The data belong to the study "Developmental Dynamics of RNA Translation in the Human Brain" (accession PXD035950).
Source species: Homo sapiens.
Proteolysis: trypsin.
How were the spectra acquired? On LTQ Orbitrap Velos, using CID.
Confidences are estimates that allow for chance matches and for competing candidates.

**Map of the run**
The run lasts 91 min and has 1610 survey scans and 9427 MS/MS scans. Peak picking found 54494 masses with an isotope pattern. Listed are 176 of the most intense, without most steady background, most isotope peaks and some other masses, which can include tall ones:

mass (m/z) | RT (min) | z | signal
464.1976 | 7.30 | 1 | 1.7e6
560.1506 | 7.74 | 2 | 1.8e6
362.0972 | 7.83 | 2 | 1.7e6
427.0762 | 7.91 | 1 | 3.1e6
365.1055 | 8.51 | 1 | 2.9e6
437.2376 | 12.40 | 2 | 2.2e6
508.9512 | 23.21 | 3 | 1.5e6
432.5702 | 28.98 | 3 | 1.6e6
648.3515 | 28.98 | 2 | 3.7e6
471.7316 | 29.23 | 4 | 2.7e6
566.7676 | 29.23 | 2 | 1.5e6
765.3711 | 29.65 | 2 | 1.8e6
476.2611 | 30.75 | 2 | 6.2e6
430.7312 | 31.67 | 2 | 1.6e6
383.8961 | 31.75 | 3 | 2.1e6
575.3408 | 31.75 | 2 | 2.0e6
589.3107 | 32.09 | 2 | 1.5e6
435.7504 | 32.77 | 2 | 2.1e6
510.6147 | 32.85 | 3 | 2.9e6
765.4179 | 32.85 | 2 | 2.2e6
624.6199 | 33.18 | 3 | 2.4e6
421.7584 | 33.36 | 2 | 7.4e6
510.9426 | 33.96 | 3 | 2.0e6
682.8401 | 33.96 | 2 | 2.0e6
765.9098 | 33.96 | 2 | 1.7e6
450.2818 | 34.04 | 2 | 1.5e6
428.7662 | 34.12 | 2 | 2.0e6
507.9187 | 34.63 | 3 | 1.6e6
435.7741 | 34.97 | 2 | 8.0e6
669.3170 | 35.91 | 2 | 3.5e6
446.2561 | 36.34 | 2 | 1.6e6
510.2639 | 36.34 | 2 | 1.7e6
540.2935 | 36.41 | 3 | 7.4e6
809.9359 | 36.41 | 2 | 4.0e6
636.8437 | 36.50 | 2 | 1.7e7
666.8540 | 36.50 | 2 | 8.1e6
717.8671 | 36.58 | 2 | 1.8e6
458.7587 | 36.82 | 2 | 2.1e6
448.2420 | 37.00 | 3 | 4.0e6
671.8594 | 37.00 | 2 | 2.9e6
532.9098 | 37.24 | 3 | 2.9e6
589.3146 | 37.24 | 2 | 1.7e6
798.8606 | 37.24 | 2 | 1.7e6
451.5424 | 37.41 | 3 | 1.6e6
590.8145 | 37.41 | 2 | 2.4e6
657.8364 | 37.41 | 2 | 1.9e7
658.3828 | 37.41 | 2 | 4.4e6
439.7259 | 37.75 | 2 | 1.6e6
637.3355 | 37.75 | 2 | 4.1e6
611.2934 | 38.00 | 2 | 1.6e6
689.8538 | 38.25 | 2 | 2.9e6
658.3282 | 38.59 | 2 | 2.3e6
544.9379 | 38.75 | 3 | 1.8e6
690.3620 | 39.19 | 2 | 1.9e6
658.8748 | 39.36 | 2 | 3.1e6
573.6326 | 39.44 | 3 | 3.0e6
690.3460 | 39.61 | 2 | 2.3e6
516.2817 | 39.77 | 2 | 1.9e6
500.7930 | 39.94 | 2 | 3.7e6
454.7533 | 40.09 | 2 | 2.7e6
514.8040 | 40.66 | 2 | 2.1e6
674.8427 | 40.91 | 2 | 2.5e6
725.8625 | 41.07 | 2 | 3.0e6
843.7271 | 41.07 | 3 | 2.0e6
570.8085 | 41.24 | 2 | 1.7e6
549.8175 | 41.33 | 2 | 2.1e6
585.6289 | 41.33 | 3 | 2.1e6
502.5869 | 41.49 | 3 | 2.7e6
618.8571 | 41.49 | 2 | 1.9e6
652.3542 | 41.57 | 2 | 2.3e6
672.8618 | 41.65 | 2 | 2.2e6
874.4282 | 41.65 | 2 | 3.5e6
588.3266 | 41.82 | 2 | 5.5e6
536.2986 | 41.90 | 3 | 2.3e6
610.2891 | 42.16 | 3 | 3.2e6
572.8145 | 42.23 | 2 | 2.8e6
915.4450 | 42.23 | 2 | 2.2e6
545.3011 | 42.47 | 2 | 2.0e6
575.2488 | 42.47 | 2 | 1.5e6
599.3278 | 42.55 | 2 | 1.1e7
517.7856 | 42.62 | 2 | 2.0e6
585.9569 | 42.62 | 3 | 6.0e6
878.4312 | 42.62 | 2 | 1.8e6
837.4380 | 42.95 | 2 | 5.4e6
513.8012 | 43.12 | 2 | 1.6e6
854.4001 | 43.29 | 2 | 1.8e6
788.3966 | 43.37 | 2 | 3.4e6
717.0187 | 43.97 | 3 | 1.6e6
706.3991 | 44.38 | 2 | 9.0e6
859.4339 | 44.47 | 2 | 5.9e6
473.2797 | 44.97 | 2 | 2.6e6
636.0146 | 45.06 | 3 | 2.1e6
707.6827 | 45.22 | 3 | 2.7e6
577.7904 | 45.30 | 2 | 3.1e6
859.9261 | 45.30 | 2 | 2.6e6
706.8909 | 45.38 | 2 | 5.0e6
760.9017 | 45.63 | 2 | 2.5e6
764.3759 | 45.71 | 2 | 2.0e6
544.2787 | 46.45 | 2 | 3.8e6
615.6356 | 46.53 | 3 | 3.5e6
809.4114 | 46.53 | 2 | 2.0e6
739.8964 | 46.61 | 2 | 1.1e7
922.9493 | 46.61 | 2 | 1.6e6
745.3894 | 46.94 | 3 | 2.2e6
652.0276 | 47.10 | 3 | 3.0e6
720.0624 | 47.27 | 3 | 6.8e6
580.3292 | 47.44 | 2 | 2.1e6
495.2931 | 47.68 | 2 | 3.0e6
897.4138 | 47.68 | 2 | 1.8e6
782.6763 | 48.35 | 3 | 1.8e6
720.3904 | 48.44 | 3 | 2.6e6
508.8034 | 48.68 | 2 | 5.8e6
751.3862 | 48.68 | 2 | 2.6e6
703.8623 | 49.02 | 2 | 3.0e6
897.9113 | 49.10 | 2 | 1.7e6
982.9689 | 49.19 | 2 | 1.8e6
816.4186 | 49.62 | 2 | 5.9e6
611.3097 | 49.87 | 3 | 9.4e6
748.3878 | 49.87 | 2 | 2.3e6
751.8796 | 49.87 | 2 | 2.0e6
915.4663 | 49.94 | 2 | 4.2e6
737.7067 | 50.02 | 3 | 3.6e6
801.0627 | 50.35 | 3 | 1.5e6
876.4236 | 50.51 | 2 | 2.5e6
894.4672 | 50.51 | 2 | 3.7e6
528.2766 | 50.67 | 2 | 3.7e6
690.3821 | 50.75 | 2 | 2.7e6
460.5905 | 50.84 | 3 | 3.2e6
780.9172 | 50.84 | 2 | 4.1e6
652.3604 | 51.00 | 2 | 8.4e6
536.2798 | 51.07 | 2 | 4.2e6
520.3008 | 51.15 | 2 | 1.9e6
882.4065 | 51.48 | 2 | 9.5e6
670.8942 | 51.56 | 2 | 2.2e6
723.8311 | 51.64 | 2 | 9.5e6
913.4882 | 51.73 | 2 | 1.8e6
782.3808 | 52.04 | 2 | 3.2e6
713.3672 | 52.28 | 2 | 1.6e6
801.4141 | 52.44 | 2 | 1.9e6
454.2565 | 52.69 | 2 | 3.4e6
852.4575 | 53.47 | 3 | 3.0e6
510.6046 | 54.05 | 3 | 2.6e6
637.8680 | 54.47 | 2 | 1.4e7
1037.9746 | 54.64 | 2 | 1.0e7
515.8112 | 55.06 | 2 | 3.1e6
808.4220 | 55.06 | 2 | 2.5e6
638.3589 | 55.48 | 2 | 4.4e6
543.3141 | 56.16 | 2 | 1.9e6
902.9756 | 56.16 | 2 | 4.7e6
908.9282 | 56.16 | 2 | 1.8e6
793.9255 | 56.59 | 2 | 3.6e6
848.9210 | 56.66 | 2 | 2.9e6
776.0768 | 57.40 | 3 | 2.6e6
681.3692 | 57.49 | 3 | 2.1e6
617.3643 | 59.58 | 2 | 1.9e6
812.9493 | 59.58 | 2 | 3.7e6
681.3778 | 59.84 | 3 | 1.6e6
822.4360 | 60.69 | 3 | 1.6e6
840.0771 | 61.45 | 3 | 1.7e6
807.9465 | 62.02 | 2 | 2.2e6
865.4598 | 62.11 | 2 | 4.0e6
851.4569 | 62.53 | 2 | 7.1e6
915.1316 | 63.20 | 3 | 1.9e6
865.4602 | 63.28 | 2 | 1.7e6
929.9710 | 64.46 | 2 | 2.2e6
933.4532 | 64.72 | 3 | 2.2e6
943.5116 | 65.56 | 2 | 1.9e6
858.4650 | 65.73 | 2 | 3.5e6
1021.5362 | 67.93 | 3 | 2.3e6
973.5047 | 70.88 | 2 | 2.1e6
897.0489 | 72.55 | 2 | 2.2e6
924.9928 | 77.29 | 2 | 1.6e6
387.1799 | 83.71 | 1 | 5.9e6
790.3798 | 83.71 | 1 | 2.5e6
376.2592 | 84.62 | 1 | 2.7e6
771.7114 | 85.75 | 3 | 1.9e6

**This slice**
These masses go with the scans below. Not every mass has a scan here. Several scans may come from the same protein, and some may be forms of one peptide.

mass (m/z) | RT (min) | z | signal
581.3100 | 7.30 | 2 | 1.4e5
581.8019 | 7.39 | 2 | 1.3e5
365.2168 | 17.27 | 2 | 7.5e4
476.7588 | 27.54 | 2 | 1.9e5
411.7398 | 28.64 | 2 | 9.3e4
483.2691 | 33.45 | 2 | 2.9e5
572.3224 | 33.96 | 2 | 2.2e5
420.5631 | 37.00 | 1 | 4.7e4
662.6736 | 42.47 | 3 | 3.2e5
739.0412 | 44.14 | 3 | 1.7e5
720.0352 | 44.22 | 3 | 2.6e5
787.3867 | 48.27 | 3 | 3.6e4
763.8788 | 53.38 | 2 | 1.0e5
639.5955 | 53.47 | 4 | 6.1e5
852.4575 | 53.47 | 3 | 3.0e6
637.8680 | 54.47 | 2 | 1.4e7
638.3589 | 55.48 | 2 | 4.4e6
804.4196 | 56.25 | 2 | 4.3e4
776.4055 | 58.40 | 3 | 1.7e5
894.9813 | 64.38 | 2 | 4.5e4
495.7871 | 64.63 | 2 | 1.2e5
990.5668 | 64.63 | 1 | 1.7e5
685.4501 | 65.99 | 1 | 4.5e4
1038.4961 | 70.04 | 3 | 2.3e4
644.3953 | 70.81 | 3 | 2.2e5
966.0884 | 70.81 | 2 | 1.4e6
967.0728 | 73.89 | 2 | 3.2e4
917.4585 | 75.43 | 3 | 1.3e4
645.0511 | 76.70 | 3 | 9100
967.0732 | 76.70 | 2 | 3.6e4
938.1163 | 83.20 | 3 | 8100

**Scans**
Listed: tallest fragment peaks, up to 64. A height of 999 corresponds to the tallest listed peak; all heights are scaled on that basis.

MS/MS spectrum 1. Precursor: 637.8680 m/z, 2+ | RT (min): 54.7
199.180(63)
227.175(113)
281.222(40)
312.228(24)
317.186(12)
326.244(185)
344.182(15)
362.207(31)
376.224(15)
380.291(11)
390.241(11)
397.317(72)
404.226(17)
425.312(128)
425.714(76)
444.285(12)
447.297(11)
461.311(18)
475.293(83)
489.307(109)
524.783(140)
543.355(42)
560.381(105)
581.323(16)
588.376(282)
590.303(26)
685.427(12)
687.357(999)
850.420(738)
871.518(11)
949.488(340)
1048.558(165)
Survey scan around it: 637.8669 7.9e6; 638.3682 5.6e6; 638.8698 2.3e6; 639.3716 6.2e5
Ions assigned: [(404.226, "y3 +TQR"), (590.303, "y4 +W"), (687.357, "y5 +P"), (344.182, "y5++"), (850.420, "y6 +Y"), (425.714, "y6++"), (949.488, "y7 +V"), (1048.558, "y8 +V"), (524.783, "y8++"), (581.323, "y9++ +L"), (227.175, "b2 +LL"), (326.244, "b3 +V"), (425.312, "b4 +V"), (588.376, "b5 +Y"), (685.427, "b6 +P"), (199.180, "a2"), (397.317, "a4"), (560.381, "a5"), (312.228, "internal-LVV"), (362.207, "internal-VVY"), (475.293, "internal-LVVY")]
Interpretation: LLVVYPWTQR [high, 99%]
From: Hemoglobin subunit beta (HBB, P68871) (or a close relative)

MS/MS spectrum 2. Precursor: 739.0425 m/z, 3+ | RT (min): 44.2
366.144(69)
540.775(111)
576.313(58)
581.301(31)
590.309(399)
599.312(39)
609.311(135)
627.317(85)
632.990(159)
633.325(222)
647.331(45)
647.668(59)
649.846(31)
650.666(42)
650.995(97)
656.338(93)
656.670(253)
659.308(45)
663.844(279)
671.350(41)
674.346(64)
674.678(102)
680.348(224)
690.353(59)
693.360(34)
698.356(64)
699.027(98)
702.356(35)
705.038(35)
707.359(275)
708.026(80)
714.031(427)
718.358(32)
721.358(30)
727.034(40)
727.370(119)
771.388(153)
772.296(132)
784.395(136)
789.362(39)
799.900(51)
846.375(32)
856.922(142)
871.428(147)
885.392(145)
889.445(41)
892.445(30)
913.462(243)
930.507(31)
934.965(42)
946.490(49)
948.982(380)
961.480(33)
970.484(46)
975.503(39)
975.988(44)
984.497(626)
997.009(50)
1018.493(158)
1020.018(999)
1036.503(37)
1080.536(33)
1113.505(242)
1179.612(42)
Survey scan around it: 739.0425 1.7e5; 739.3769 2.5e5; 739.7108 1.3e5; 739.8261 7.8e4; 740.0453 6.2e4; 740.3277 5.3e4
Ions assigned: [(674.346, "y8"), (889.445, "y11 +SGA"), (1036.503, "y12 +F"), (1080.536, "b11"), (540.775, "b11++"), (1179.612, "b12 +V"), (590.309, "b12++"), (663.844, "b13++ +F"), (707.359, "b14++ +S"), (771.388, "b16++ +GA"), (799.900, "b17++ +G"), (856.922, "b18++ +N"), (913.462, "b19++ +I"), (948.982, "b20++ +A"), (984.497, "b21++ +A"), (1020.018, "b22++ +A"), (599.312, "y7-H2O"), (656.338, "y8-H2O"), (727.370, "y9-H2O"), (784.395, "y10-H2O"), (871.428, "y11-H2O"), (1018.493, "y12-H2O"), (581.301, "b12-H2O++"), (698.356, "b14-H2O++"), (975.503, "b21-H2O++"), (975.988, "b21-NH3++")]
Interpretation: TKEQASHLGGAVFSGAGNIAAATG [fairly high, 90%]
From: Beta-synuclein (SNCB, Q16143)

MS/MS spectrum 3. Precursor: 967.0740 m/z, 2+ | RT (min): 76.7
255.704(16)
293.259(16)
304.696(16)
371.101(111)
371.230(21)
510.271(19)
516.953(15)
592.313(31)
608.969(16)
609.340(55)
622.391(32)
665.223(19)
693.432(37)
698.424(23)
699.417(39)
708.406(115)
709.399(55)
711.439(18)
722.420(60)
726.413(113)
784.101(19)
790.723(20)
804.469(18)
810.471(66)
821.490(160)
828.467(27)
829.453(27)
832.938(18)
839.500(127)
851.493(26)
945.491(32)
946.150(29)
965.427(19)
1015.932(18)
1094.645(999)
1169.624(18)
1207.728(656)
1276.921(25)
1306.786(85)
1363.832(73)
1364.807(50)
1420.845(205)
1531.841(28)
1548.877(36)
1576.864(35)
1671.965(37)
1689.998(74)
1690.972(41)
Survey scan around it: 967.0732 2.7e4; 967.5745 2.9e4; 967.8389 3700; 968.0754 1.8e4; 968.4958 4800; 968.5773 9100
Ions assigned: [(1094.645, "y10"), (1207.728, "y11 +L"), (1306.786, "y12 +V"), (1363.832, "y13 +G"), (1420.845, "y14 +G"), (1548.877, "y15 +Q"), (810.471, "y16++ +A"), (726.413, "b8"), (839.500, "b9 +L"), (1576.864, "b16"), (1689.998, "b17 +L"), (609.340, "b7-H2O"), (708.406, "b8-H2O"), (709.399, "b8-NH3"), (821.490, "b9-H2O"), (1671.965, "b17-H2O")]
Interpretation: VTIAQGGVLPN[+0.9840]IQ[+0.9840]AVLLPK [fairly high, 85%]
From: Histone H2A type 1-C (H2AC6, Q93077) (or a close relative)

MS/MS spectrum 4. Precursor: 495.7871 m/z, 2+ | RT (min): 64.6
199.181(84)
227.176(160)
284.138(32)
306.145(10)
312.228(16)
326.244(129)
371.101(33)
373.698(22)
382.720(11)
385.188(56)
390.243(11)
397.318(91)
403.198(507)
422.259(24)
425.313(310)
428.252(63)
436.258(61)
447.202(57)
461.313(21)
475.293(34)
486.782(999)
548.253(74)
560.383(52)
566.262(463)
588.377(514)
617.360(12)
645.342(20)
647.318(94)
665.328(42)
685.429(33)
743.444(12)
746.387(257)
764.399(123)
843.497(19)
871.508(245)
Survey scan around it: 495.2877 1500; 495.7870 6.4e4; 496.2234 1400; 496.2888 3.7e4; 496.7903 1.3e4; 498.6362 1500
Compared with scan 1, the neutral mass is about 284.16 Da lighter. The peaks in common include scan 1's b2, b3, b4, b5 and b6. Shifted by that mass: that scan's y4 to 306.145 (y2 here), y5 to 403.198 (y3 here), y6 to 566.262 (y4 here), y7 to 665.328 (y5 here), y8 to 764.399 (y6 here).
Ions assigned: [(306.145, "y2 +WT"), (403.198, "y3 +P"), (566.262, "y4 +Y"), (665.328, "y5 +V"), (764.399, "y6 +V"), (227.176, "b2 +LL"), (326.244, "b3 +V"), (425.313, "b4 +V"), (588.377, "b5 +Y"), (685.429, "b6 +P"), (871.508, "b7 +W"), (385.188, "y3-H2O"), (548.253, "y4-H2O"), (647.318, "y5-H2O"), (746.387, "y6-H2O"), (199.181, "a2"), (397.318, "a4"), (560.383, "a5"), (486.782, "parent-H2O++"), (284.138, "internal-PW"), (312.228, "internal-LVV"), (447.202, "internal-YPW"), (475.293, "internal-LVVY")]
Interpretation: LLVVYPWT [high, 99%]
From: Hemoglobin subunit beta (HBB, P68871) (or a close relative)

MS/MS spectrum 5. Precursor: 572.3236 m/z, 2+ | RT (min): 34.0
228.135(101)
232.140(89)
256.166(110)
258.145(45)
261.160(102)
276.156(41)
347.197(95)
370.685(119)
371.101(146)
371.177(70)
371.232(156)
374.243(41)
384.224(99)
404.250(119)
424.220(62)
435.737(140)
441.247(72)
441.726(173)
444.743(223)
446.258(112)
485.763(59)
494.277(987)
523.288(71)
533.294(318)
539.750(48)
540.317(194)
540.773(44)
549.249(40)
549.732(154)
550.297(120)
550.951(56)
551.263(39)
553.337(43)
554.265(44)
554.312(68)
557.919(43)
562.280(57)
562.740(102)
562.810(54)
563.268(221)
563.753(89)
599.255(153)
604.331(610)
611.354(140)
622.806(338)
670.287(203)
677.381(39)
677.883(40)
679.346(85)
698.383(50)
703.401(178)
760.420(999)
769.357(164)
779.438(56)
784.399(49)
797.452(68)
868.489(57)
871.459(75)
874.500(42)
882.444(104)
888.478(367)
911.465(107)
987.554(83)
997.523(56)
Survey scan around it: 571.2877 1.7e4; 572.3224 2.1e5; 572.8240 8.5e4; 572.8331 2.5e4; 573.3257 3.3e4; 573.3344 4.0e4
Ions assigned: [(276.156, "y2 +EK"), (347.197, "y3 +A"), (446.258, "y4 +V"), (533.294, "y5 +S"), (604.331, "y6 +A"), (703.401, "y7 +V"), (760.420, "y8 +G"), (888.478, "y9 +Q"), (444.743, "y9++"), (987.554, "y10 +V"), (494.277, "y10++"), (256.166, "b3 +GVV"), (384.224, "b4 +Q"), (441.247, "b5 +G"), (540.317, "b6 +V"), (611.354, "b7 +A"), (698.383, "b8 +S"), (797.452, "b9 +V"), (868.489, "b10 +A"), (997.523, "b11 +E"), (258.145, "y2-H2O"), (871.459, "y9-NH3"), (435.737, "y9-H2O++"), (485.763, "y10-NH3++"), (424.220, "b5-NH3"), (523.288, "b6-NH3"), (779.438, "b9-H2O"), (228.135, "internal-VQ")]
Interpretation: GVVQGVASVAEK [high, 99%]
From: Beta-synuclein (SNCB, Q16143)

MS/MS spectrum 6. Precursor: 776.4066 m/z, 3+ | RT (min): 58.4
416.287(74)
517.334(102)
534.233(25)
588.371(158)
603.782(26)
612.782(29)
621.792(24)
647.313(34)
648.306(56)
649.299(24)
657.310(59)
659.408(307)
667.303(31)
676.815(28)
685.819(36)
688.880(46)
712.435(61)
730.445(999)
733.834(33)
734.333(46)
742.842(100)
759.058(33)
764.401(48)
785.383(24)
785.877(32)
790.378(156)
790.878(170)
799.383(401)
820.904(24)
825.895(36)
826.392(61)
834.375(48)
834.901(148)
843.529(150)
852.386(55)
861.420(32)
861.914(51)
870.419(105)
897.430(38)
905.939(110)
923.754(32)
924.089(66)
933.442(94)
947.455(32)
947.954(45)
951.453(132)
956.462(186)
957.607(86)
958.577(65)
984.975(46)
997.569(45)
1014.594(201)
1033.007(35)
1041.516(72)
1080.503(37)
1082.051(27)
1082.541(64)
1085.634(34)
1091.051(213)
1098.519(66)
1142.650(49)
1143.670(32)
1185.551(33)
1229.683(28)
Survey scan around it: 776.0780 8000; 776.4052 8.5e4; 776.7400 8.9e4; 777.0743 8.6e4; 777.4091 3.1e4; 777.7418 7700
Ions assigned: [(416.287, "y4"), (517.334, "y5 +T"), (588.371, "y6 +A"), (659.408, "y7 +A"), (730.445, "y8 +A"), (843.529, "y9 +I"), (1014.594, "y11 +GN"), (1085.634, "y12 +A"), (1142.650, "y13 +G"), (1229.683, "y14 +S"), (688.880, "y15++ +F"), (667.303, "b6"), (852.386, "b9 +GGA"), (951.453, "b10 +V"), (1098.519, "b11 +F"), (1185.551, "b12 +S"), (621.792, "b13++ +G"), (657.310, "b14++ +A"), (685.819, "b15++ +G"), (742.842, "b16++ +N"), (799.383, "b17++ +I"), (834.901, "b18++ +A"), (870.419, "b19++ +A"), (905.939, "b20++ +A"), (956.462, "b21++ +T"), (984.975, "b22++ +G"), (1041.516, "b23++ +L"), (1091.051, "b24++ +V"), (712.435, "y8-H2O"), (997.569, "y11-NH3"), (649.299, "b6-H2O"), (834.375, "b9-H2O"), (933.442, "b10-H2O"), (1080.503, "b11-H2O"), (612.782, "b13-H2O++"), (648.306, "b14-H2O++"), (676.815, "b15-H2O++"), (733.834, "b16-H2O++"), (734.333, "b16-NH3++"), (790.378, "b17-H2O++"), (790.878, "b17-NH3++"), (825.895, "b18-H2O++"), (826.392, "b18-NH3++"), (861.420, "b19-H2O++"), (861.914, "b19-NH3++"), (897.430, "b20-NH3++"), (947.455, "b21-H2O++"), (947.954, "b21-NH3++"), (1033.007, "b23-NH3++"), (1082.051, "b24-H2O++"), (1082.541, "b24-NH3++")]
Interpretation: EQ[+0.9840]ASHLGGAVFSGAGNIAAATGLVK [fairly high, 90%]
From: Beta-synuclein (SNCB, Q16143)

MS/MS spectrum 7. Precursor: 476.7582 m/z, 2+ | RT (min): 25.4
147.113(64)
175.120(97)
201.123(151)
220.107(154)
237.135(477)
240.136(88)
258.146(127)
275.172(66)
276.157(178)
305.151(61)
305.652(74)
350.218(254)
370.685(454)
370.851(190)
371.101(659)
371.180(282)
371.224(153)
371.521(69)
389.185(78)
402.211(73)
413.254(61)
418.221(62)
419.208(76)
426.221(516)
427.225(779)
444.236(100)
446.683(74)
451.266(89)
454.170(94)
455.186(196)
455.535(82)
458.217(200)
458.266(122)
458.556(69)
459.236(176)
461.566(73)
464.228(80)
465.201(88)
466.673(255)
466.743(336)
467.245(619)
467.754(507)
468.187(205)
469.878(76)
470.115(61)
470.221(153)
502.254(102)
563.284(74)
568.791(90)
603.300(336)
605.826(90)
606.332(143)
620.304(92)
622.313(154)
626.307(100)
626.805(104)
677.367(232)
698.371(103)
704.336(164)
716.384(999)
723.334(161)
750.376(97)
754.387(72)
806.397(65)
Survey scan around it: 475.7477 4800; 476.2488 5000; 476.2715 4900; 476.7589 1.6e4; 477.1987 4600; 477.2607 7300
Ions assigned: [(147.113, "y1 +K"), (276.157, "y2 +E"), (502.254, "y4 +PE"), (603.300, "y5 +T"), (716.384, "y6 +L"), (427.225, "y7++ +H"), (237.135, "b2 +VH"), (350.218, "b3 +L"), (451.266, "b4 +T"), (677.367, "b6 +PE"), (806.397, "b7 +E"), (258.146, "y2-H2O"), (698.371, "y6-H2O"), (418.221, "y7-H2O++"), (467.754, "parent-H2O++")]
Interpretation: VHLTPEEK [high, 99%]
From: Hemoglobin subunit beta (HBB, P68871) (or a close relative)

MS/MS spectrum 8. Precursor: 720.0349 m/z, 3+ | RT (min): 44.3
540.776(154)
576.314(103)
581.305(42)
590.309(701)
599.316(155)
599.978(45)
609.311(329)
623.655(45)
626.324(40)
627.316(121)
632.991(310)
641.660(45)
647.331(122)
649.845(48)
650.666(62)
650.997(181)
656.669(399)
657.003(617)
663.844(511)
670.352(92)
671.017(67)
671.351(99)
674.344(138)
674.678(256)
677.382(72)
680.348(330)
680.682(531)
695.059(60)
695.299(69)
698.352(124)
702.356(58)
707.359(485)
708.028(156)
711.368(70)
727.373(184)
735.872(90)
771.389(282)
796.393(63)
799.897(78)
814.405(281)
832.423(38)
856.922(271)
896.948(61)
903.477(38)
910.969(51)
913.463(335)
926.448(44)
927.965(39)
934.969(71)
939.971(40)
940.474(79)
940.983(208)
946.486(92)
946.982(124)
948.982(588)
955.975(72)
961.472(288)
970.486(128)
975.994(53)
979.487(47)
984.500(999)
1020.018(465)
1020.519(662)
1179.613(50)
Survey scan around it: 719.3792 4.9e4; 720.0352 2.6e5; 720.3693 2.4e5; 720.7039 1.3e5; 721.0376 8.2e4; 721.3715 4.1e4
Compared with scan 2, this peptide measures about 57.02 Da lighter. Recurring here: that scan's b14++, b16++, b17++, b18++, b19++, b20++, b21++ and b22++. Shifted by that mass: scan 2's y11 to 832.423 (y10 here), y12 to 979.487 (y11 here).
Ions assigned: [(832.423, "y10"), (979.487, "y11 +F"), (540.776, "b11++"), (1179.613, "b12 +V"), (590.309, "b12++"), (663.844, "b13++ +F"), (707.359, "b14++ +S"), (735.872, "b15++ +G"), (771.389, "b16++ +A"), (799.897, "b17++ +G"), (856.922, "b18++ +N"), (913.463, "b19++ +I"), (948.982, "b20++ +A"), (984.500, "b21++ +A"), (1020.018, "b22++ +A"), (599.316, "y7-H2O"), (670.352, "y8-H2O"), (727.373, "y9-H2O"), (814.405, "y10-H2O"), (961.472, "y11-H2O"), (955.975, "y21-H2O++"), (1020.519, "y22-NH3++"), (581.305, "b12-H2O++"), (698.352, "b14-H2O++"), (939.971, "b20-H2O++"), (940.474, "b20-NH3++"), (975.994, "b21-NH3++")]
Interpretation: TKEQASHLGGAVFSGAGNIAAAT [high, 99%]
From: Beta-synuclein (SNCB, Q16143)

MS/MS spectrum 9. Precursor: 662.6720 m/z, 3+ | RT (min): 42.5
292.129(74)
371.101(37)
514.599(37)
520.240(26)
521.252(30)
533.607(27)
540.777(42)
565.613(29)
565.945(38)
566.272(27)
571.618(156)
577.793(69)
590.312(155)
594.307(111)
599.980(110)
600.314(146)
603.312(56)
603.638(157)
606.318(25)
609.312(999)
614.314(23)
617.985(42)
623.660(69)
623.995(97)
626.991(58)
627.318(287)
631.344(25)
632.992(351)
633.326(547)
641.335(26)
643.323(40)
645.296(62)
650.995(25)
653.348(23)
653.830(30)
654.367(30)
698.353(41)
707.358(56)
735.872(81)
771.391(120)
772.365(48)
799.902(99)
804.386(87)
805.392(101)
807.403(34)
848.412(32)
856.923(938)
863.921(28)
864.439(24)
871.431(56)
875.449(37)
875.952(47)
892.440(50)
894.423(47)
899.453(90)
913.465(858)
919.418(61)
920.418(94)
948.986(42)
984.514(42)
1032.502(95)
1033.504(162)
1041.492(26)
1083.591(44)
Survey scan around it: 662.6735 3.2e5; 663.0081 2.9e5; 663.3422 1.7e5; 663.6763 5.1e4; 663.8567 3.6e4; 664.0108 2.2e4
Compared with scan 8, this peptide measures about 172.09 Da lighter. The peaks in common include that scan's b12++, b14++, b15++, b16++, b17++, b18++, b19++ and b20++. Moved by the same mass: scan 8's y11 to 807.403 (y9 here).
Ions assigned: [(807.403, "y9"), (540.777, "b11++"), (590.312, "b12++ +V"), (707.358, "b14++ +FS"), (735.872, "b15++ +G"), (771.391, "b16++ +A"), (799.902, "b17++ +G"), (856.923, "b18++ +N"), (913.465, "b19++ +I"), (948.986, "b20++ +A"), (698.353, "b14-H2O++"), (848.412, "b18-NH3++"), (292.129, "internal-FSG")]
Interpretation: TKEQASHLGGAVFSGAGNIAA [fairly high, 90%]
From: Beta-synuclein (SNCB, Q16143)

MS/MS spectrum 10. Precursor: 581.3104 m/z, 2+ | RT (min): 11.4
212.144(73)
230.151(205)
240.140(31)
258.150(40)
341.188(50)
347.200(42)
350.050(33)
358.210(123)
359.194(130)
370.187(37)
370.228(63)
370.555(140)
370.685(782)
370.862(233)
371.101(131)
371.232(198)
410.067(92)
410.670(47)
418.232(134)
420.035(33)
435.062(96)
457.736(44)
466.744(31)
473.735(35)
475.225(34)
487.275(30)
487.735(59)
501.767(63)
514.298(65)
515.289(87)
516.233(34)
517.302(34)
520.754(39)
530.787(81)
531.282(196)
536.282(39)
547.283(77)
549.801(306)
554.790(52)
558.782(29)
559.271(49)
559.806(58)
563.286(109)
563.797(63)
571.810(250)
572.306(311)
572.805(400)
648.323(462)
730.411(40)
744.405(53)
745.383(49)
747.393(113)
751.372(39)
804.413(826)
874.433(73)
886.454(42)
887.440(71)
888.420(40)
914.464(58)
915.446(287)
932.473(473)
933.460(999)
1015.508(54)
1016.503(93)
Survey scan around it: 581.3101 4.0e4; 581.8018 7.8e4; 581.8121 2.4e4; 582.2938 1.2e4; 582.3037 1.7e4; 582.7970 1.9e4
Ions assigned: [(418.232, "y4"), (648.323, "y6 +TE"), (747.393, "y7 +V"), (804.413, "y8 +G"), (932.473, "y9 +Q"), (466.744, "y9++"), (530.787, "y10++ +K"), (230.151, "b2 +TK"), (358.210, "b3 +Q"), (514.298, "b5 +GV"), (1015.508, "b10"), (914.464, "y9-H2O"), (915.446, "y9-NH3"), (457.736, "y9-H2O++"), (572.306, "parent-H2O++"), (572.805, "parent-H2O++ isotope")]
Interpretation: TKQGVTEAAEK [high, 99%]
From: Beta-synuclein (SNCB, Q16143) (or a close relative)

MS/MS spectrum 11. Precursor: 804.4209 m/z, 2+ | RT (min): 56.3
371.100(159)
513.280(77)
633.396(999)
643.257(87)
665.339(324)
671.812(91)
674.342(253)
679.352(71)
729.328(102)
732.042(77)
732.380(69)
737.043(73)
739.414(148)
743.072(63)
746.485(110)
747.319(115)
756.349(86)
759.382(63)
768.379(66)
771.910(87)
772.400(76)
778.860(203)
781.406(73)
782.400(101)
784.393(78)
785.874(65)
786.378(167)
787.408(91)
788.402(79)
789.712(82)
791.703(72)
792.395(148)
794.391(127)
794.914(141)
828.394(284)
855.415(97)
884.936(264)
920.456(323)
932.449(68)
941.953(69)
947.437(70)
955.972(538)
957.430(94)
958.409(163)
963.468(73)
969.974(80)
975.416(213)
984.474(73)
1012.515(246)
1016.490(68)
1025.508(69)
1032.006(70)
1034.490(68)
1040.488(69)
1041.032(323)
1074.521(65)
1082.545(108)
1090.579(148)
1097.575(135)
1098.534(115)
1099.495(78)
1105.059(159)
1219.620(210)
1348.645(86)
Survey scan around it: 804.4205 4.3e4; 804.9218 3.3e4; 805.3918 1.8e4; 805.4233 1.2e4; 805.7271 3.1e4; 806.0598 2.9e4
Ions assigned: [(633.396, "y5"), (746.485, "y6 +I"), (1090.579, "y9 +DND"), (1219.620, "y10 +E"), (674.342, "y11++ +Q"), (1348.645, "b11"), (665.339, "y11-H2O++"), (957.430, "b8-H2O"), (958.409, "b8-NH3")]
Interpretation: LFQEDNDIPLYLK [high, 99%]
From: Cytochrome c oxidase subunit 7A1, mitochondrial (COX7A1, P24310)

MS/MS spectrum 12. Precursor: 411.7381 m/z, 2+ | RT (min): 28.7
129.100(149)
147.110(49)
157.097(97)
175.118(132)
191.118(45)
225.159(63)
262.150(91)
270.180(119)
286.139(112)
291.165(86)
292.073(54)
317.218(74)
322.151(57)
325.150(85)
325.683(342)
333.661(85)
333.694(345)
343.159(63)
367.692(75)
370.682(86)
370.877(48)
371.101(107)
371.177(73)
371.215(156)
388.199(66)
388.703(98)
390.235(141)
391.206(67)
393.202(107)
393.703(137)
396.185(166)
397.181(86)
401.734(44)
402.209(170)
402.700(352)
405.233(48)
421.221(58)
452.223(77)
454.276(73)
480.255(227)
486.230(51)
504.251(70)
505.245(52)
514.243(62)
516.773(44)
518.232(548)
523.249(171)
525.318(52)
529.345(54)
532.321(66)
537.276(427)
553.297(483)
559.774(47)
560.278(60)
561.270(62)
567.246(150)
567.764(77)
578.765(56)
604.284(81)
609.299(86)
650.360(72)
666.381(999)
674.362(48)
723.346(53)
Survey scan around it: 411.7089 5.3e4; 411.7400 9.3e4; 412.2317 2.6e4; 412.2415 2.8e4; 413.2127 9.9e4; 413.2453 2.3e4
Ions assigned: [(291.165, "y3 +GSK"), (390.235, "y4 +V"), (553.297, "y5 +Y"), (666.381, "y6 +L"), (333.694, "y6++"), (157.097, "b2 +GV"), (270.180, "b3 +L")]
Interpretation: GVLYVGSK [fairly high, 95%]
From: Beta-synuclein (SNCB, Q16143) (or a close relative)

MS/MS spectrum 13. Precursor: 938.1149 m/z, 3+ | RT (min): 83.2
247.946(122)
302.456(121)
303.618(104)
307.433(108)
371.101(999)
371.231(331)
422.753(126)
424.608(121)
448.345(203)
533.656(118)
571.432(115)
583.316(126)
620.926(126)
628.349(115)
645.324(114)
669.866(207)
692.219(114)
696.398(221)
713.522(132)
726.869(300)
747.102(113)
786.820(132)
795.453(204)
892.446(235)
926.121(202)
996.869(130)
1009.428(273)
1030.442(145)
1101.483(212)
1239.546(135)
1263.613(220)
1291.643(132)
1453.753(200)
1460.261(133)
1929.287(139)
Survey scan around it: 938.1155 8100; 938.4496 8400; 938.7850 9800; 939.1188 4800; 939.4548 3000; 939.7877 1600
Ions assigned: [(583.316, "y5"), (696.398, "y6 +L"), (795.453, "y7 +V"), (726.869, "y13++"), (1030.442, "b8"), (1101.483, "b9 +A")]
Interpretation: WENPLM[+15.9949]GWASTADPLSNMVLTFSTK [fairly high, 85%]
From: NADH dehydrogenase [ubiquinone] iron-sulfur protein 4, mitochondrial (NDUFS4, O43181)

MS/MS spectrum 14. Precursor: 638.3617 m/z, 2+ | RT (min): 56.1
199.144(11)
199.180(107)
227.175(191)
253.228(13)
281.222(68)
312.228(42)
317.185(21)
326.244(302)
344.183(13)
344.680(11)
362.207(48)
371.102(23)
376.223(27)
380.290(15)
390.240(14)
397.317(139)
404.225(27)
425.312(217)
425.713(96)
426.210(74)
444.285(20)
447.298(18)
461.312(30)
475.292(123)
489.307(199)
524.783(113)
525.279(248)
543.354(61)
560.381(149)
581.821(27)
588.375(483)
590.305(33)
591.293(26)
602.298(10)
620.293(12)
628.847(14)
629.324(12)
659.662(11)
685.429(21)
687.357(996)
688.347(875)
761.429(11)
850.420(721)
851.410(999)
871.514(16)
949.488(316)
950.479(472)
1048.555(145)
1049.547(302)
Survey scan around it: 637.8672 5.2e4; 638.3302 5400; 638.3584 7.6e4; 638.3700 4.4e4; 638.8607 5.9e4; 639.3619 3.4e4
Relative to scan 1, this peptide measures about 0.99 Da heavier. The peaks in common include scan 1's b2, b3, b4, b5 and b6. Moved by the same mass, divided by the ion's charge: that scan's y4 to 591.293, y5 to 688.347, y5++ to 344.680, y6 to 851.410, y6++ to 426.210.
Ions assigned: [(591.293, "y4"), (688.347, "y5 +P"), (344.680, "y5++"), (851.410, "y6 +Y"), (426.210, "y6++"), (950.479, "y7 +V"), (1049.547, "y8 +V"), (525.279, "y8++"), (581.821, "y9++ +L"), (227.175, "b2 +LL"), (326.244, "b3 +V"), (425.312, "b4 +V"), (588.375, "b5 +Y"), (685.429, "b6 +P"), (871.514, "b7 +W"), (199.180, "a2"), (397.317, "a4"), (560.381, "a5"), (199.144, "internal-VV"), (312.228, "internal-LVV"), (362.207, "internal-VVY"), (475.292, "internal-LVVY")]
Interpretation: LLVVYPWTQ[+0.9840]R [fairly high, 90%]
From: Hemoglobin subunit beta (HBB, P68871) (or a close relative)

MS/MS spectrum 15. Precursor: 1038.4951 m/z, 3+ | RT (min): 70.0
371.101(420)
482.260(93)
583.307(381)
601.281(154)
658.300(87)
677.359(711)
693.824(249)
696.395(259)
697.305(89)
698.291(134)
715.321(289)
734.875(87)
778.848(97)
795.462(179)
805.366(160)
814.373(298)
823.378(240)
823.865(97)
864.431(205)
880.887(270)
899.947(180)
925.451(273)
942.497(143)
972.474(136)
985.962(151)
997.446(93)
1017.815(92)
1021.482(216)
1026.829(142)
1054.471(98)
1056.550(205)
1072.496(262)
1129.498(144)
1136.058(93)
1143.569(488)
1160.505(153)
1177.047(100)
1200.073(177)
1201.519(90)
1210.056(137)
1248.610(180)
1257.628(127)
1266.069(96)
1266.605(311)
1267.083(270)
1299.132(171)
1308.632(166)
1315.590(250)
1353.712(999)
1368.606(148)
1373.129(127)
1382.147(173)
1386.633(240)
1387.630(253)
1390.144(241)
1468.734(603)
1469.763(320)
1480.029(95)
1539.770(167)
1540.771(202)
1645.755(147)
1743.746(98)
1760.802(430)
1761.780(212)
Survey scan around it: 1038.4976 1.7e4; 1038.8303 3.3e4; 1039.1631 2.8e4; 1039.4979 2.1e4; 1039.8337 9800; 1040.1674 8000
Relative to scan 13, the neutral mass is about 301.14 Da heavier. Shared peaks include scan 13's y5, y6 and y7.
Ions assigned: [(482.260, "y4"), (583.307, "y5 +T"), (696.395, "y6 +L"), (795.462, "y7 +V"), (942.497, "y8 +M[+15.9949]"), (1056.550, "y9 +N"), (1143.569, "y10 +S"), (1353.712, "y12 +PL"), (677.359, "y12++"), (1468.734, "y13 +D"), (734.875, "y13++"), (1539.770, "y14 +A"), (864.431, "y16++ +ST"), (899.947, "y17++ +A"), (1021.482, "y19++ +GW"), (1200.073, "y22++ +PLM[+15.9949]"), (601.281, "b4"), (715.321, "b5 +N"), (925.451, "b7 +PL"), (1072.496, "b8 +M[+15.9949]"), (1129.498, "b9 +G"), (1315.590, "b10 +W"), (658.300, "b10++"), (1386.633, "b11 +A"), (693.824, "b11++"), (1645.755, "b14 +STA"), (823.378, "b14++"), (1760.802, "b15 +D"), (880.887, "b15++"), (985.962, "b17++ +PL"), (1266.069, "b22++"), (1390.144, "b24++ +TF"), (1248.610, "y23-NH3++"), (697.305, "b5-H2O"), (698.291, "b5-NH3"), (1054.471, "b8-H2O"), (1368.606, "b11-H2O"), (778.848, "b13-H2O++"), (814.373, "b14-H2O++"), (1743.746, "b15-NH3"), (1387.630, "b11 isotope"), (1540.771, "y14 isotope")]
Interpretation: ERWENPLM[+15.9949]GWASTADPLSNM[+15.9949]VLTFSTK [high, 99%]
From: NADH dehydrogenase [ubiquinone] iron-sulfur protein 4, mitochondrial (NDUFS4, O43181)

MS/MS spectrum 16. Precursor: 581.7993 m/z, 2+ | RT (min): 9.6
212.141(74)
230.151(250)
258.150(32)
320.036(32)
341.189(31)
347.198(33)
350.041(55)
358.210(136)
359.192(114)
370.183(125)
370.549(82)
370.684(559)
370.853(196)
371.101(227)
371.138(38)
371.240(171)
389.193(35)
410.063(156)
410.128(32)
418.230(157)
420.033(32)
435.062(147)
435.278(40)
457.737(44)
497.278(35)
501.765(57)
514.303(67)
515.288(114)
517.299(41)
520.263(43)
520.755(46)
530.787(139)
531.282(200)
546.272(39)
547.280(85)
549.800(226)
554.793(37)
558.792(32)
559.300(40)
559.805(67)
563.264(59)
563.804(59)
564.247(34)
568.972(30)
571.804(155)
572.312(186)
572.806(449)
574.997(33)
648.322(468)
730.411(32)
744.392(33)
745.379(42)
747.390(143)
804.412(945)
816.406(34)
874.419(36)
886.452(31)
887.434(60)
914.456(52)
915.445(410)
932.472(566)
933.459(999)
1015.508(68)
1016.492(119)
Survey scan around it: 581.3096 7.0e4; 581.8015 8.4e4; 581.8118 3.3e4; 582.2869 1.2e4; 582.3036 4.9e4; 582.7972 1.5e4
Ions assigned: [(347.198, "y3 +AEK"), (418.230, "y4 +A"), (547.280, "y5 +E"), (648.322, "y6 +T"), (747.390, "y7 +V"), (804.412, "y8 +G"), (932.472, "y9 +Q"), (530.787, "y10++ +K"), (230.151, "b2 +TK"), (358.210, "b3 +Q"), (514.303, "b5 +GV"), (744.392, "b7 +TE"), (1015.508, "b10 +AAE"), (914.456, "y9-H2O"), (915.445, "y9-NH3"), (457.737, "y9-H2O++"), (212.141, "b2-H2O"), (497.278, "b5-NH3"), (572.312, "parent-H2O++")]
Interpretation: TKQGVTEAAEK isolated at M+1 [medium, 65%]; else TKQ[+0.9840]GVTEAAEK [very low, 25%]
From: Beta-synuclein (SNCB, Q16143) (or a close relative)

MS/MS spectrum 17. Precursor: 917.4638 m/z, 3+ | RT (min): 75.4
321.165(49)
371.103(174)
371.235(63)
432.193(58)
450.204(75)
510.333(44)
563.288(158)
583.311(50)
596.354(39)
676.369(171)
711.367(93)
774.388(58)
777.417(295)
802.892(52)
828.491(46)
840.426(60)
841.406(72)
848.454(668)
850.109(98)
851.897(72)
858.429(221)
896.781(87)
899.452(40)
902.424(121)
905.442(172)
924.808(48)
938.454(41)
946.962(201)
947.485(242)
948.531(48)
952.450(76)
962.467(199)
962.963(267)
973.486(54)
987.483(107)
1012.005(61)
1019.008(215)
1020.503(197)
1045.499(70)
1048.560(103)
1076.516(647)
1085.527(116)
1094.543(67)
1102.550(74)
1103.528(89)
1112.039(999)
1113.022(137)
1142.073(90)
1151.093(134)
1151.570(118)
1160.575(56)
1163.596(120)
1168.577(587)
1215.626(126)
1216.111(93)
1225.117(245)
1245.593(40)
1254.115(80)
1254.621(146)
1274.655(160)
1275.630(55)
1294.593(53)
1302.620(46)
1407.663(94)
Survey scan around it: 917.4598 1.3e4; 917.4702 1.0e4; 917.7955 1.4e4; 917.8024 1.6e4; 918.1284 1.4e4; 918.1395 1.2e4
Ions assigned: [(774.388, "y12++"), (905.442, "y14++ +DF"), (962.467, "y15++ +N"), (1019.008, "y16++ +I"), (1076.516, "y17++ +D"), (1112.039, "y18++ +A"), (1168.577, "y19++ +L"), (1225.117, "y20++ +L"), (1274.655, "y21++ +V"), (850.109, "y21+++"), (1103.528, "y18-NH3++"), (1216.111, "y20-H2O++"), (510.333, "b5-H2O"), (962.963, "y15++ isotope")]
Interpretation: TTVLLADINDFN[+0.9840]TVNEIYKQYFK [low, 40%]; else TTVLLADINDFNTVNEIYKQ[+0.9840]YFK [very low, 25%]; else TTVLLADINDFNTVN[+0.9840]EIYKQYFK [very low, 20%]
From: 2-iminobutanoate/2-iminopropanoate deaminase (RIDA, P52758)

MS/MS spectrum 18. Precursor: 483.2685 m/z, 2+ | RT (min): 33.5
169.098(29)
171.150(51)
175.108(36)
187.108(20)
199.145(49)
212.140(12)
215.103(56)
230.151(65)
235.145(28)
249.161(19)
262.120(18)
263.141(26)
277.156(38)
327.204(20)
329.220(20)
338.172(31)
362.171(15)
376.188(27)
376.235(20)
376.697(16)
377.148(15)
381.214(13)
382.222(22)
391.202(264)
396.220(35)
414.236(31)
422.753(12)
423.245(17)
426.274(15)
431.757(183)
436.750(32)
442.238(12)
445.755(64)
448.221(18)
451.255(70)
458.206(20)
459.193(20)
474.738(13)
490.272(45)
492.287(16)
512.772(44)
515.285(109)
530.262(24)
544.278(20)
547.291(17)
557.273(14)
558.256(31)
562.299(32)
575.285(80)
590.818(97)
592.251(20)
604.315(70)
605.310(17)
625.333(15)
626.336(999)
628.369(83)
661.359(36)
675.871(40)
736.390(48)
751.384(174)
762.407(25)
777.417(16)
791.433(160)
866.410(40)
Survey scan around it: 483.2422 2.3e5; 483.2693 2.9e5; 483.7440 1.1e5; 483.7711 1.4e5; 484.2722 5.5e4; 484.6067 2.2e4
Ions assigned: [(175.108, "y2 +VG"), (338.172, "y3 +Y"), (451.255, "y4 +L"), (736.390, "y7 +EGV"), (230.151, "b2 +TK"), (515.285, "b5 +EGV"), (628.369, "b6 +L"), (791.433, "b7 +Y"), (396.220, "b7++"), (445.755, "b8++ +V"), (212.140, "b2-H2O"), (436.750, "b8-H2O++"), (414.236, "internal-KEGV")]
Interpretation: TKEGVLYVG [high, 98%]
From: Beta-synuclein (SNCB, Q16143) (or a close relative)

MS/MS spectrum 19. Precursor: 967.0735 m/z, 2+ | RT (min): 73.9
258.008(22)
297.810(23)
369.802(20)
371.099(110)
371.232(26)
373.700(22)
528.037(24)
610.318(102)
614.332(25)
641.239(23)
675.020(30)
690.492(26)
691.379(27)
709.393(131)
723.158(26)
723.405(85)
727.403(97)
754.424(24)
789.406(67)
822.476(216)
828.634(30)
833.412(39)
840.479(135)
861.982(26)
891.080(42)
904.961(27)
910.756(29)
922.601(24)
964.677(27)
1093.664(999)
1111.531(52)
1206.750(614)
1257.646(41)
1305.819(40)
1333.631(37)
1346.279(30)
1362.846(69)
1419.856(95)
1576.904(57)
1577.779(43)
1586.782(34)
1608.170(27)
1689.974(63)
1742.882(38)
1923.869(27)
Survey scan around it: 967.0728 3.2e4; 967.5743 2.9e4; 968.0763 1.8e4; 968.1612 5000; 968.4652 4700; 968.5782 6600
Ions assigned: [(1093.664, "y10"), (1206.750, "y11 +L"), (1305.819, "y12 +V"), (1362.846, "y13 +G"), (1419.856, "y14 +G"), (727.403, "b8"), (840.479, "b9 +L"), (1576.904, "b16"), (1689.974, "b17 +L"), (610.318, "b7-H2O"), (709.393, "b8-H2O"), (822.476, "b9-H2O")]
Interpretation: VTIAQ[+0.9840]GGVLPNIQ[+0.9840]AVLLPK [low, 45%]; else VTIAQ[+0.9840]GGVLPN[+0.9840]IQAVLLPK [low, 40%]
From: Histone H2A type 1-C (H2AC6, Q93077) (or a close relative)

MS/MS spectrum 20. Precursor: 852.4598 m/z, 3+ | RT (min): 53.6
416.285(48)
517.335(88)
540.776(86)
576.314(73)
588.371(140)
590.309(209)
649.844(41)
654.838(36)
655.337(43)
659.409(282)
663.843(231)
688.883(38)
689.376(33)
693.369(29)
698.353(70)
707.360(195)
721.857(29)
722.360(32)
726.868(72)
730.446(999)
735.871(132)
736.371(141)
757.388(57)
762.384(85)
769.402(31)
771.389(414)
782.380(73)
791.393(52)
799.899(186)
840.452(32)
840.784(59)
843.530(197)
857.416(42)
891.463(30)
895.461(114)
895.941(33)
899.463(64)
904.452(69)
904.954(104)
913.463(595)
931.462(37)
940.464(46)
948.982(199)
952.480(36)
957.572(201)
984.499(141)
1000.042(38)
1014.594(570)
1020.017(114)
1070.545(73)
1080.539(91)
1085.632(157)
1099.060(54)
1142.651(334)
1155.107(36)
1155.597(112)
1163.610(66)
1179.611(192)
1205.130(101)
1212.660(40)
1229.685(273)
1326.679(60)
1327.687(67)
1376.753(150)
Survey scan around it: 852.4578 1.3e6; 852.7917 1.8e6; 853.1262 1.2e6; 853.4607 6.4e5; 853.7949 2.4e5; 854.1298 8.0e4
Against scan 2, the neutral mass is about 340.25 Da heavier. Recurring here: scan 2's b13++, b14++, b16++, b17++, b19++, b20++, b21++ and b22++. Shifted by that mass: scan 2's y8 to 1014.594 (y11 here), y11 to 1229.685 (y14 here), y12 to 1376.753 (y15 here).
Ions assigned: [(416.285, "y4"), (517.335, "y5 +T"), (588.371, "y6 +A"), (659.409, "y7 +A"), (730.446, "y8 +A"), (843.530, "y9 +I"), (957.572, "y10 +N"), (1014.594, "y11 +G"), (1085.632, "y12 +A"), (1142.651, "y13 +G"), (1229.685, "y14 +S"), (1376.753, "y15 +F"), (688.883, "y15++"), (1163.610, "y25++"), (782.380, "b7"), (895.461, "b8 +L"), (952.480, "b9 +G"), (1080.539, "b11 +GA"), (540.776, "b11++"), (1179.611, "b12 +V"), (590.309, "b12++"), (1326.679, "b13 +F"), (663.843, "b13++"), (707.360, "b14++ +S"), (735.871, "b15++ +G"), (771.389, "b16++ +A"), (799.899, "b17++ +G"), (913.463, "b19++ +NI"), (948.982, "b20++ +A"), (984.499, "b21++ +A"), (1020.017, "b22++ +A"), (1070.545, "b23++ +T"), (1099.060, "b24++ +G"), (1155.597, "b25++ +L"), (1205.130, "b26++ +V"), (1212.660, "y14-NH3"), (1155.107, "y25-NH3++"), (654.838, "b13-H2O++"), (655.337, "b13-NH3++"), (698.353, "b14-H2O++"), (726.868, "b15-H2O++"), (762.384, "b16-H2O++"), (791.393, "b17-NH3++"), (904.452, "b19-H2O++"), (904.954, "b19-NH3++"), (940.464, "b20-NH3++"), (736.371, "b15++ isotope"), (1327.687, "b13 isotope")]
Interpretation: TKEQASHLGGAVFSGAGNIAAATGLVK [high, 99%]
From: Beta-synuclein (SNCB, Q16143)

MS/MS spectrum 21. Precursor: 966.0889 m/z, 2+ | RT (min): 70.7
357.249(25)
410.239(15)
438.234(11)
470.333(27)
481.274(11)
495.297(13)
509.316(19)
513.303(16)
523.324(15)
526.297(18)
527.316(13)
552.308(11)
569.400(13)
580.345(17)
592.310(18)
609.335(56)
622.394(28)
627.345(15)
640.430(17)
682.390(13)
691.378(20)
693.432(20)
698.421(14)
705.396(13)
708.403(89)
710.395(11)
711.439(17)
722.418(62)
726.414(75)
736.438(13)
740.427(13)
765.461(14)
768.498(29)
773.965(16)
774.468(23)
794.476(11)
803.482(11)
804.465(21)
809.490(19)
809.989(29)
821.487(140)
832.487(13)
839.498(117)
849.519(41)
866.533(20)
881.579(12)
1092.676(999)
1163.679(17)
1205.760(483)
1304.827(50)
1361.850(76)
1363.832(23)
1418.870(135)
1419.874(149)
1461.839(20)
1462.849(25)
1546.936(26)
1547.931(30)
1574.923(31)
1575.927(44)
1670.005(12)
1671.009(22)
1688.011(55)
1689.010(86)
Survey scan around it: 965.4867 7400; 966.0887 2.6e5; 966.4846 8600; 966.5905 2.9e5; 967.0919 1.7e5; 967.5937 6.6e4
Against scan 3, this peptide measures about 1.97 Da lighter. Shared peaks include scan 3's b8 and b9. Moved by the same mass: scan 3's b16 to 1574.923, b17 to 1688.011, y10 to 1092.676, y11 to 1205.760, y12 to 1304.827.
Ions assigned: [(357.249, "y3 +LPK"), (470.333, "y4 +L"), (569.400, "y5 +V"), (768.498, "y7 +QA"), (881.579, "y8 +I"), (1092.676, "y10 +PN"), (1205.760, "y11 +L"), (1304.827, "y12 +V"), (1361.850, "y13 +G"), (1418.870, "y14 +G"), (1546.936, "y15 +Q"), (773.965, "y15++"), (809.490, "y16++ +A"), (513.303, "b5"), (627.345, "b7 +GG"), (726.414, "b8 +V"), (839.498, "b9 +L"), (1163.679, "b12 +PNI"), (1461.839, "b15 +QAV"), (1574.923, "b16 +L"), (1688.011, "b17 +L"), (765.461, "y15-NH3++"), (495.297, "b5-H2O"), (552.308, "b6-H2O"), (609.335, "b7-H2O"), (708.403, "b8-H2O"), (821.487, "b9-H2O"), (1670.005, "b17-H2O"), (698.421, "a8"), (774.468, "y15++ isotope"), (809.989, "y16++ isotope"), (1419.874, "y14 isotope"), (1462.849, "b15 isotope"), (1547.931, "y15 isotope"), (1575.927, "b16 isotope"), (1671.009, "b17-H2O isotope"), (1689.010, "b17 isotope")]
Interpretation: VTIAQGGVLPNIQAVLLPK [high, 99%]
From: Histone H2A type 1-C (H2AC6, Q93077) (or a close relative)

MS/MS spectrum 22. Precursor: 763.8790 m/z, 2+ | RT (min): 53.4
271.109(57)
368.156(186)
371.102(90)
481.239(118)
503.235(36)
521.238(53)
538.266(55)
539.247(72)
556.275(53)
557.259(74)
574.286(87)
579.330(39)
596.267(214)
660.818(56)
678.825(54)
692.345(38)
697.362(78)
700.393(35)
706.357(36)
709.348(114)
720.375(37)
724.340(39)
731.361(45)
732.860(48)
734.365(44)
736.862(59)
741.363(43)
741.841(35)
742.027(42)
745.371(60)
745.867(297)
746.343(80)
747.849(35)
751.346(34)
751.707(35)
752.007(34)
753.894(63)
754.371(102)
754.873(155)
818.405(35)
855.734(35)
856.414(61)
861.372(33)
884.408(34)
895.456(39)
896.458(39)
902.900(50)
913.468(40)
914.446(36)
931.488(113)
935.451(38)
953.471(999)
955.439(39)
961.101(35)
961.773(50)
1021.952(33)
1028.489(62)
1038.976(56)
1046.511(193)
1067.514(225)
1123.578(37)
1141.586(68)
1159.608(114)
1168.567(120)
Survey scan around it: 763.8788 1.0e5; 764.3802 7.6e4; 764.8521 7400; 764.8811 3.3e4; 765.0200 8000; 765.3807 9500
Ions assigned: [(368.156, "y3 +PHD"), (481.239, "y4 +I"), (596.267, "y5 +D"), (709.348, "y6 +L"), (856.414, "y7 +F"), (953.471, "y8 +P"), (1067.514, "y9 +N"), (1168.567, "y10 +T"), (678.825, "y12++ +ST"), (574.286, "b6"), (818.405, "b8 +PF"), (931.488, "b9 +L"), (1046.511, "b10 +D"), (1159.608, "b11 +I"), (697.362, "b13++ +PH"), (935.451, "y8-H2O"), (556.275, "b6-H2O"), (557.259, "b6-NH3"), (913.468, "b9-H2O"), (914.446, "b9-NH3"), (1028.489, "b10-H2O"), (1141.586, "b11-H2O"), (754.873, "parent-H2O++")]
Interpretation: IGSTTNPFLDIPHD [high, 99%]
From: PH and SEC7 domain-containing protein 3 (PSD3, Q9NYI0)

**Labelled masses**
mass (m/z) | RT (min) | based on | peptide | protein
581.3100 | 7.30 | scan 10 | TKQGVTEAAEK | SNCB (or a close relative)
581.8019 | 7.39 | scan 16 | TKQGVTEAAEK isolated at M+1 (uncertain) | SNCB (or a close relative)
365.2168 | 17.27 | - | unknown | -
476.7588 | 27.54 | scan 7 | VHLTPEEK | HBB (or a close relative)
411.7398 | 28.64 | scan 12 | GVLYVGSK | SNCB (or a close relative)
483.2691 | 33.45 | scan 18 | TKEGVLYVG | SNCB (or a close relative)
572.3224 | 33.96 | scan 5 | GVVQGVASVAEK | SNCB
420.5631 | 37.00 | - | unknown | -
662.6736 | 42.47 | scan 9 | TKEQASHLGGAVFSGAGNIAA | SNCB
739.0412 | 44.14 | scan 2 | TKEQASHLGGAVFSGAGNIAAATG | SNCB
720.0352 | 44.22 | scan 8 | TKEQASHLGGAVFSGAGNIAAAT | SNCB
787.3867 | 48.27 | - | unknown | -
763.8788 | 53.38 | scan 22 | IGSTTNPFLDIPHD | PSD3
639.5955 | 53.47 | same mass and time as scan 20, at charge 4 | TKEQASHLGGAVFSGAGNIAAATGLVK | SNCB
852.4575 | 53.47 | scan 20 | TKEQASHLGGAVFSGAGNIAAATGLVK | SNCB
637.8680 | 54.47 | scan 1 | LLVVYPWTQR | HBB (or a close relative)
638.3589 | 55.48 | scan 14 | LLVVYPWTQ[+0.9840]R | HBB (or a close relative)
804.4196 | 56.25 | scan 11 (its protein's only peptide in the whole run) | LFQEDNDIPLYLK | COX7A1 (rests on one peptide)
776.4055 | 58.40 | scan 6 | EQ[+0.9840]ASHLGGAVFSGAGNIAAATGLVK | SNCB
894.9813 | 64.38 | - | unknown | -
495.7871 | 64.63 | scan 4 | LLVVYPWT | HBB (or a close relative)
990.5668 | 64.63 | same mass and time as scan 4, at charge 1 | LLVVYPWT | HBB (or a close relative)
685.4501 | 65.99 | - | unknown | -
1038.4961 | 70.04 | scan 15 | ERWENPLM[+15.9949]GWASTADPLSNM[+15.9949]VLTFSTK | NDUFS4
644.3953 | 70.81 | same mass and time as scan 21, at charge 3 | VTIAQGGVLPNIQAVLLPK | H2AC6 (or a close relative)
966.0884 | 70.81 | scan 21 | VTIAQGGVLPNIQAVLLPK | H2AC6 (or a close relative)
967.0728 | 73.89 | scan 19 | VTIAQ[+0.9840]GGVLPNIQ[+0.9840]AVLLPK (site uncertain) | H2AC6 (or a close relative)
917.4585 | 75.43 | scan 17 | TTVLLADINDFN[+0.9840]TVNEIYKQYFK (site uncertain) | RIDA
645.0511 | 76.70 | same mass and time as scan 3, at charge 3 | VTIAQGGVLPN[+0.9840]IQ[+0.9840]AVLLPK | H2AC6 (or a close relative)
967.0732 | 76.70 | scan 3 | VTIAQGGVLPN[+0.9840]IQ[+0.9840]AVLLPK | H2AC6 (or a close relative)
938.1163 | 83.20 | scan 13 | WENPLM[+15.9949]GWASTADPLSNMVLTFSTK | NDUFS4

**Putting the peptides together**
- Scans 1, 4, 7 and 14: 3 peptides of Hemoglobin subunit beta (HBB, P68871). These scans cover residues 2-9 and 32-41 of its 147 residues. Each could also come from a close relative.
- Scans 2, 5, 6, 8, 9, 10, 12, 16, 18 and 20: 9 peptides of Beta-synuclein (SNCB, Q16143). These scans cover residues 22-43 and 47-85 of its 134 residues. 3 of the peptides could also come from a close relative.
- Scans 13 and 15: 2 peptides of NADH dehydrogenase [ubiquinone] iron-sulfur protein 4, mitochondrial (NDUFS4, O43181). These scans cover residues 105-131 of its 175 residues.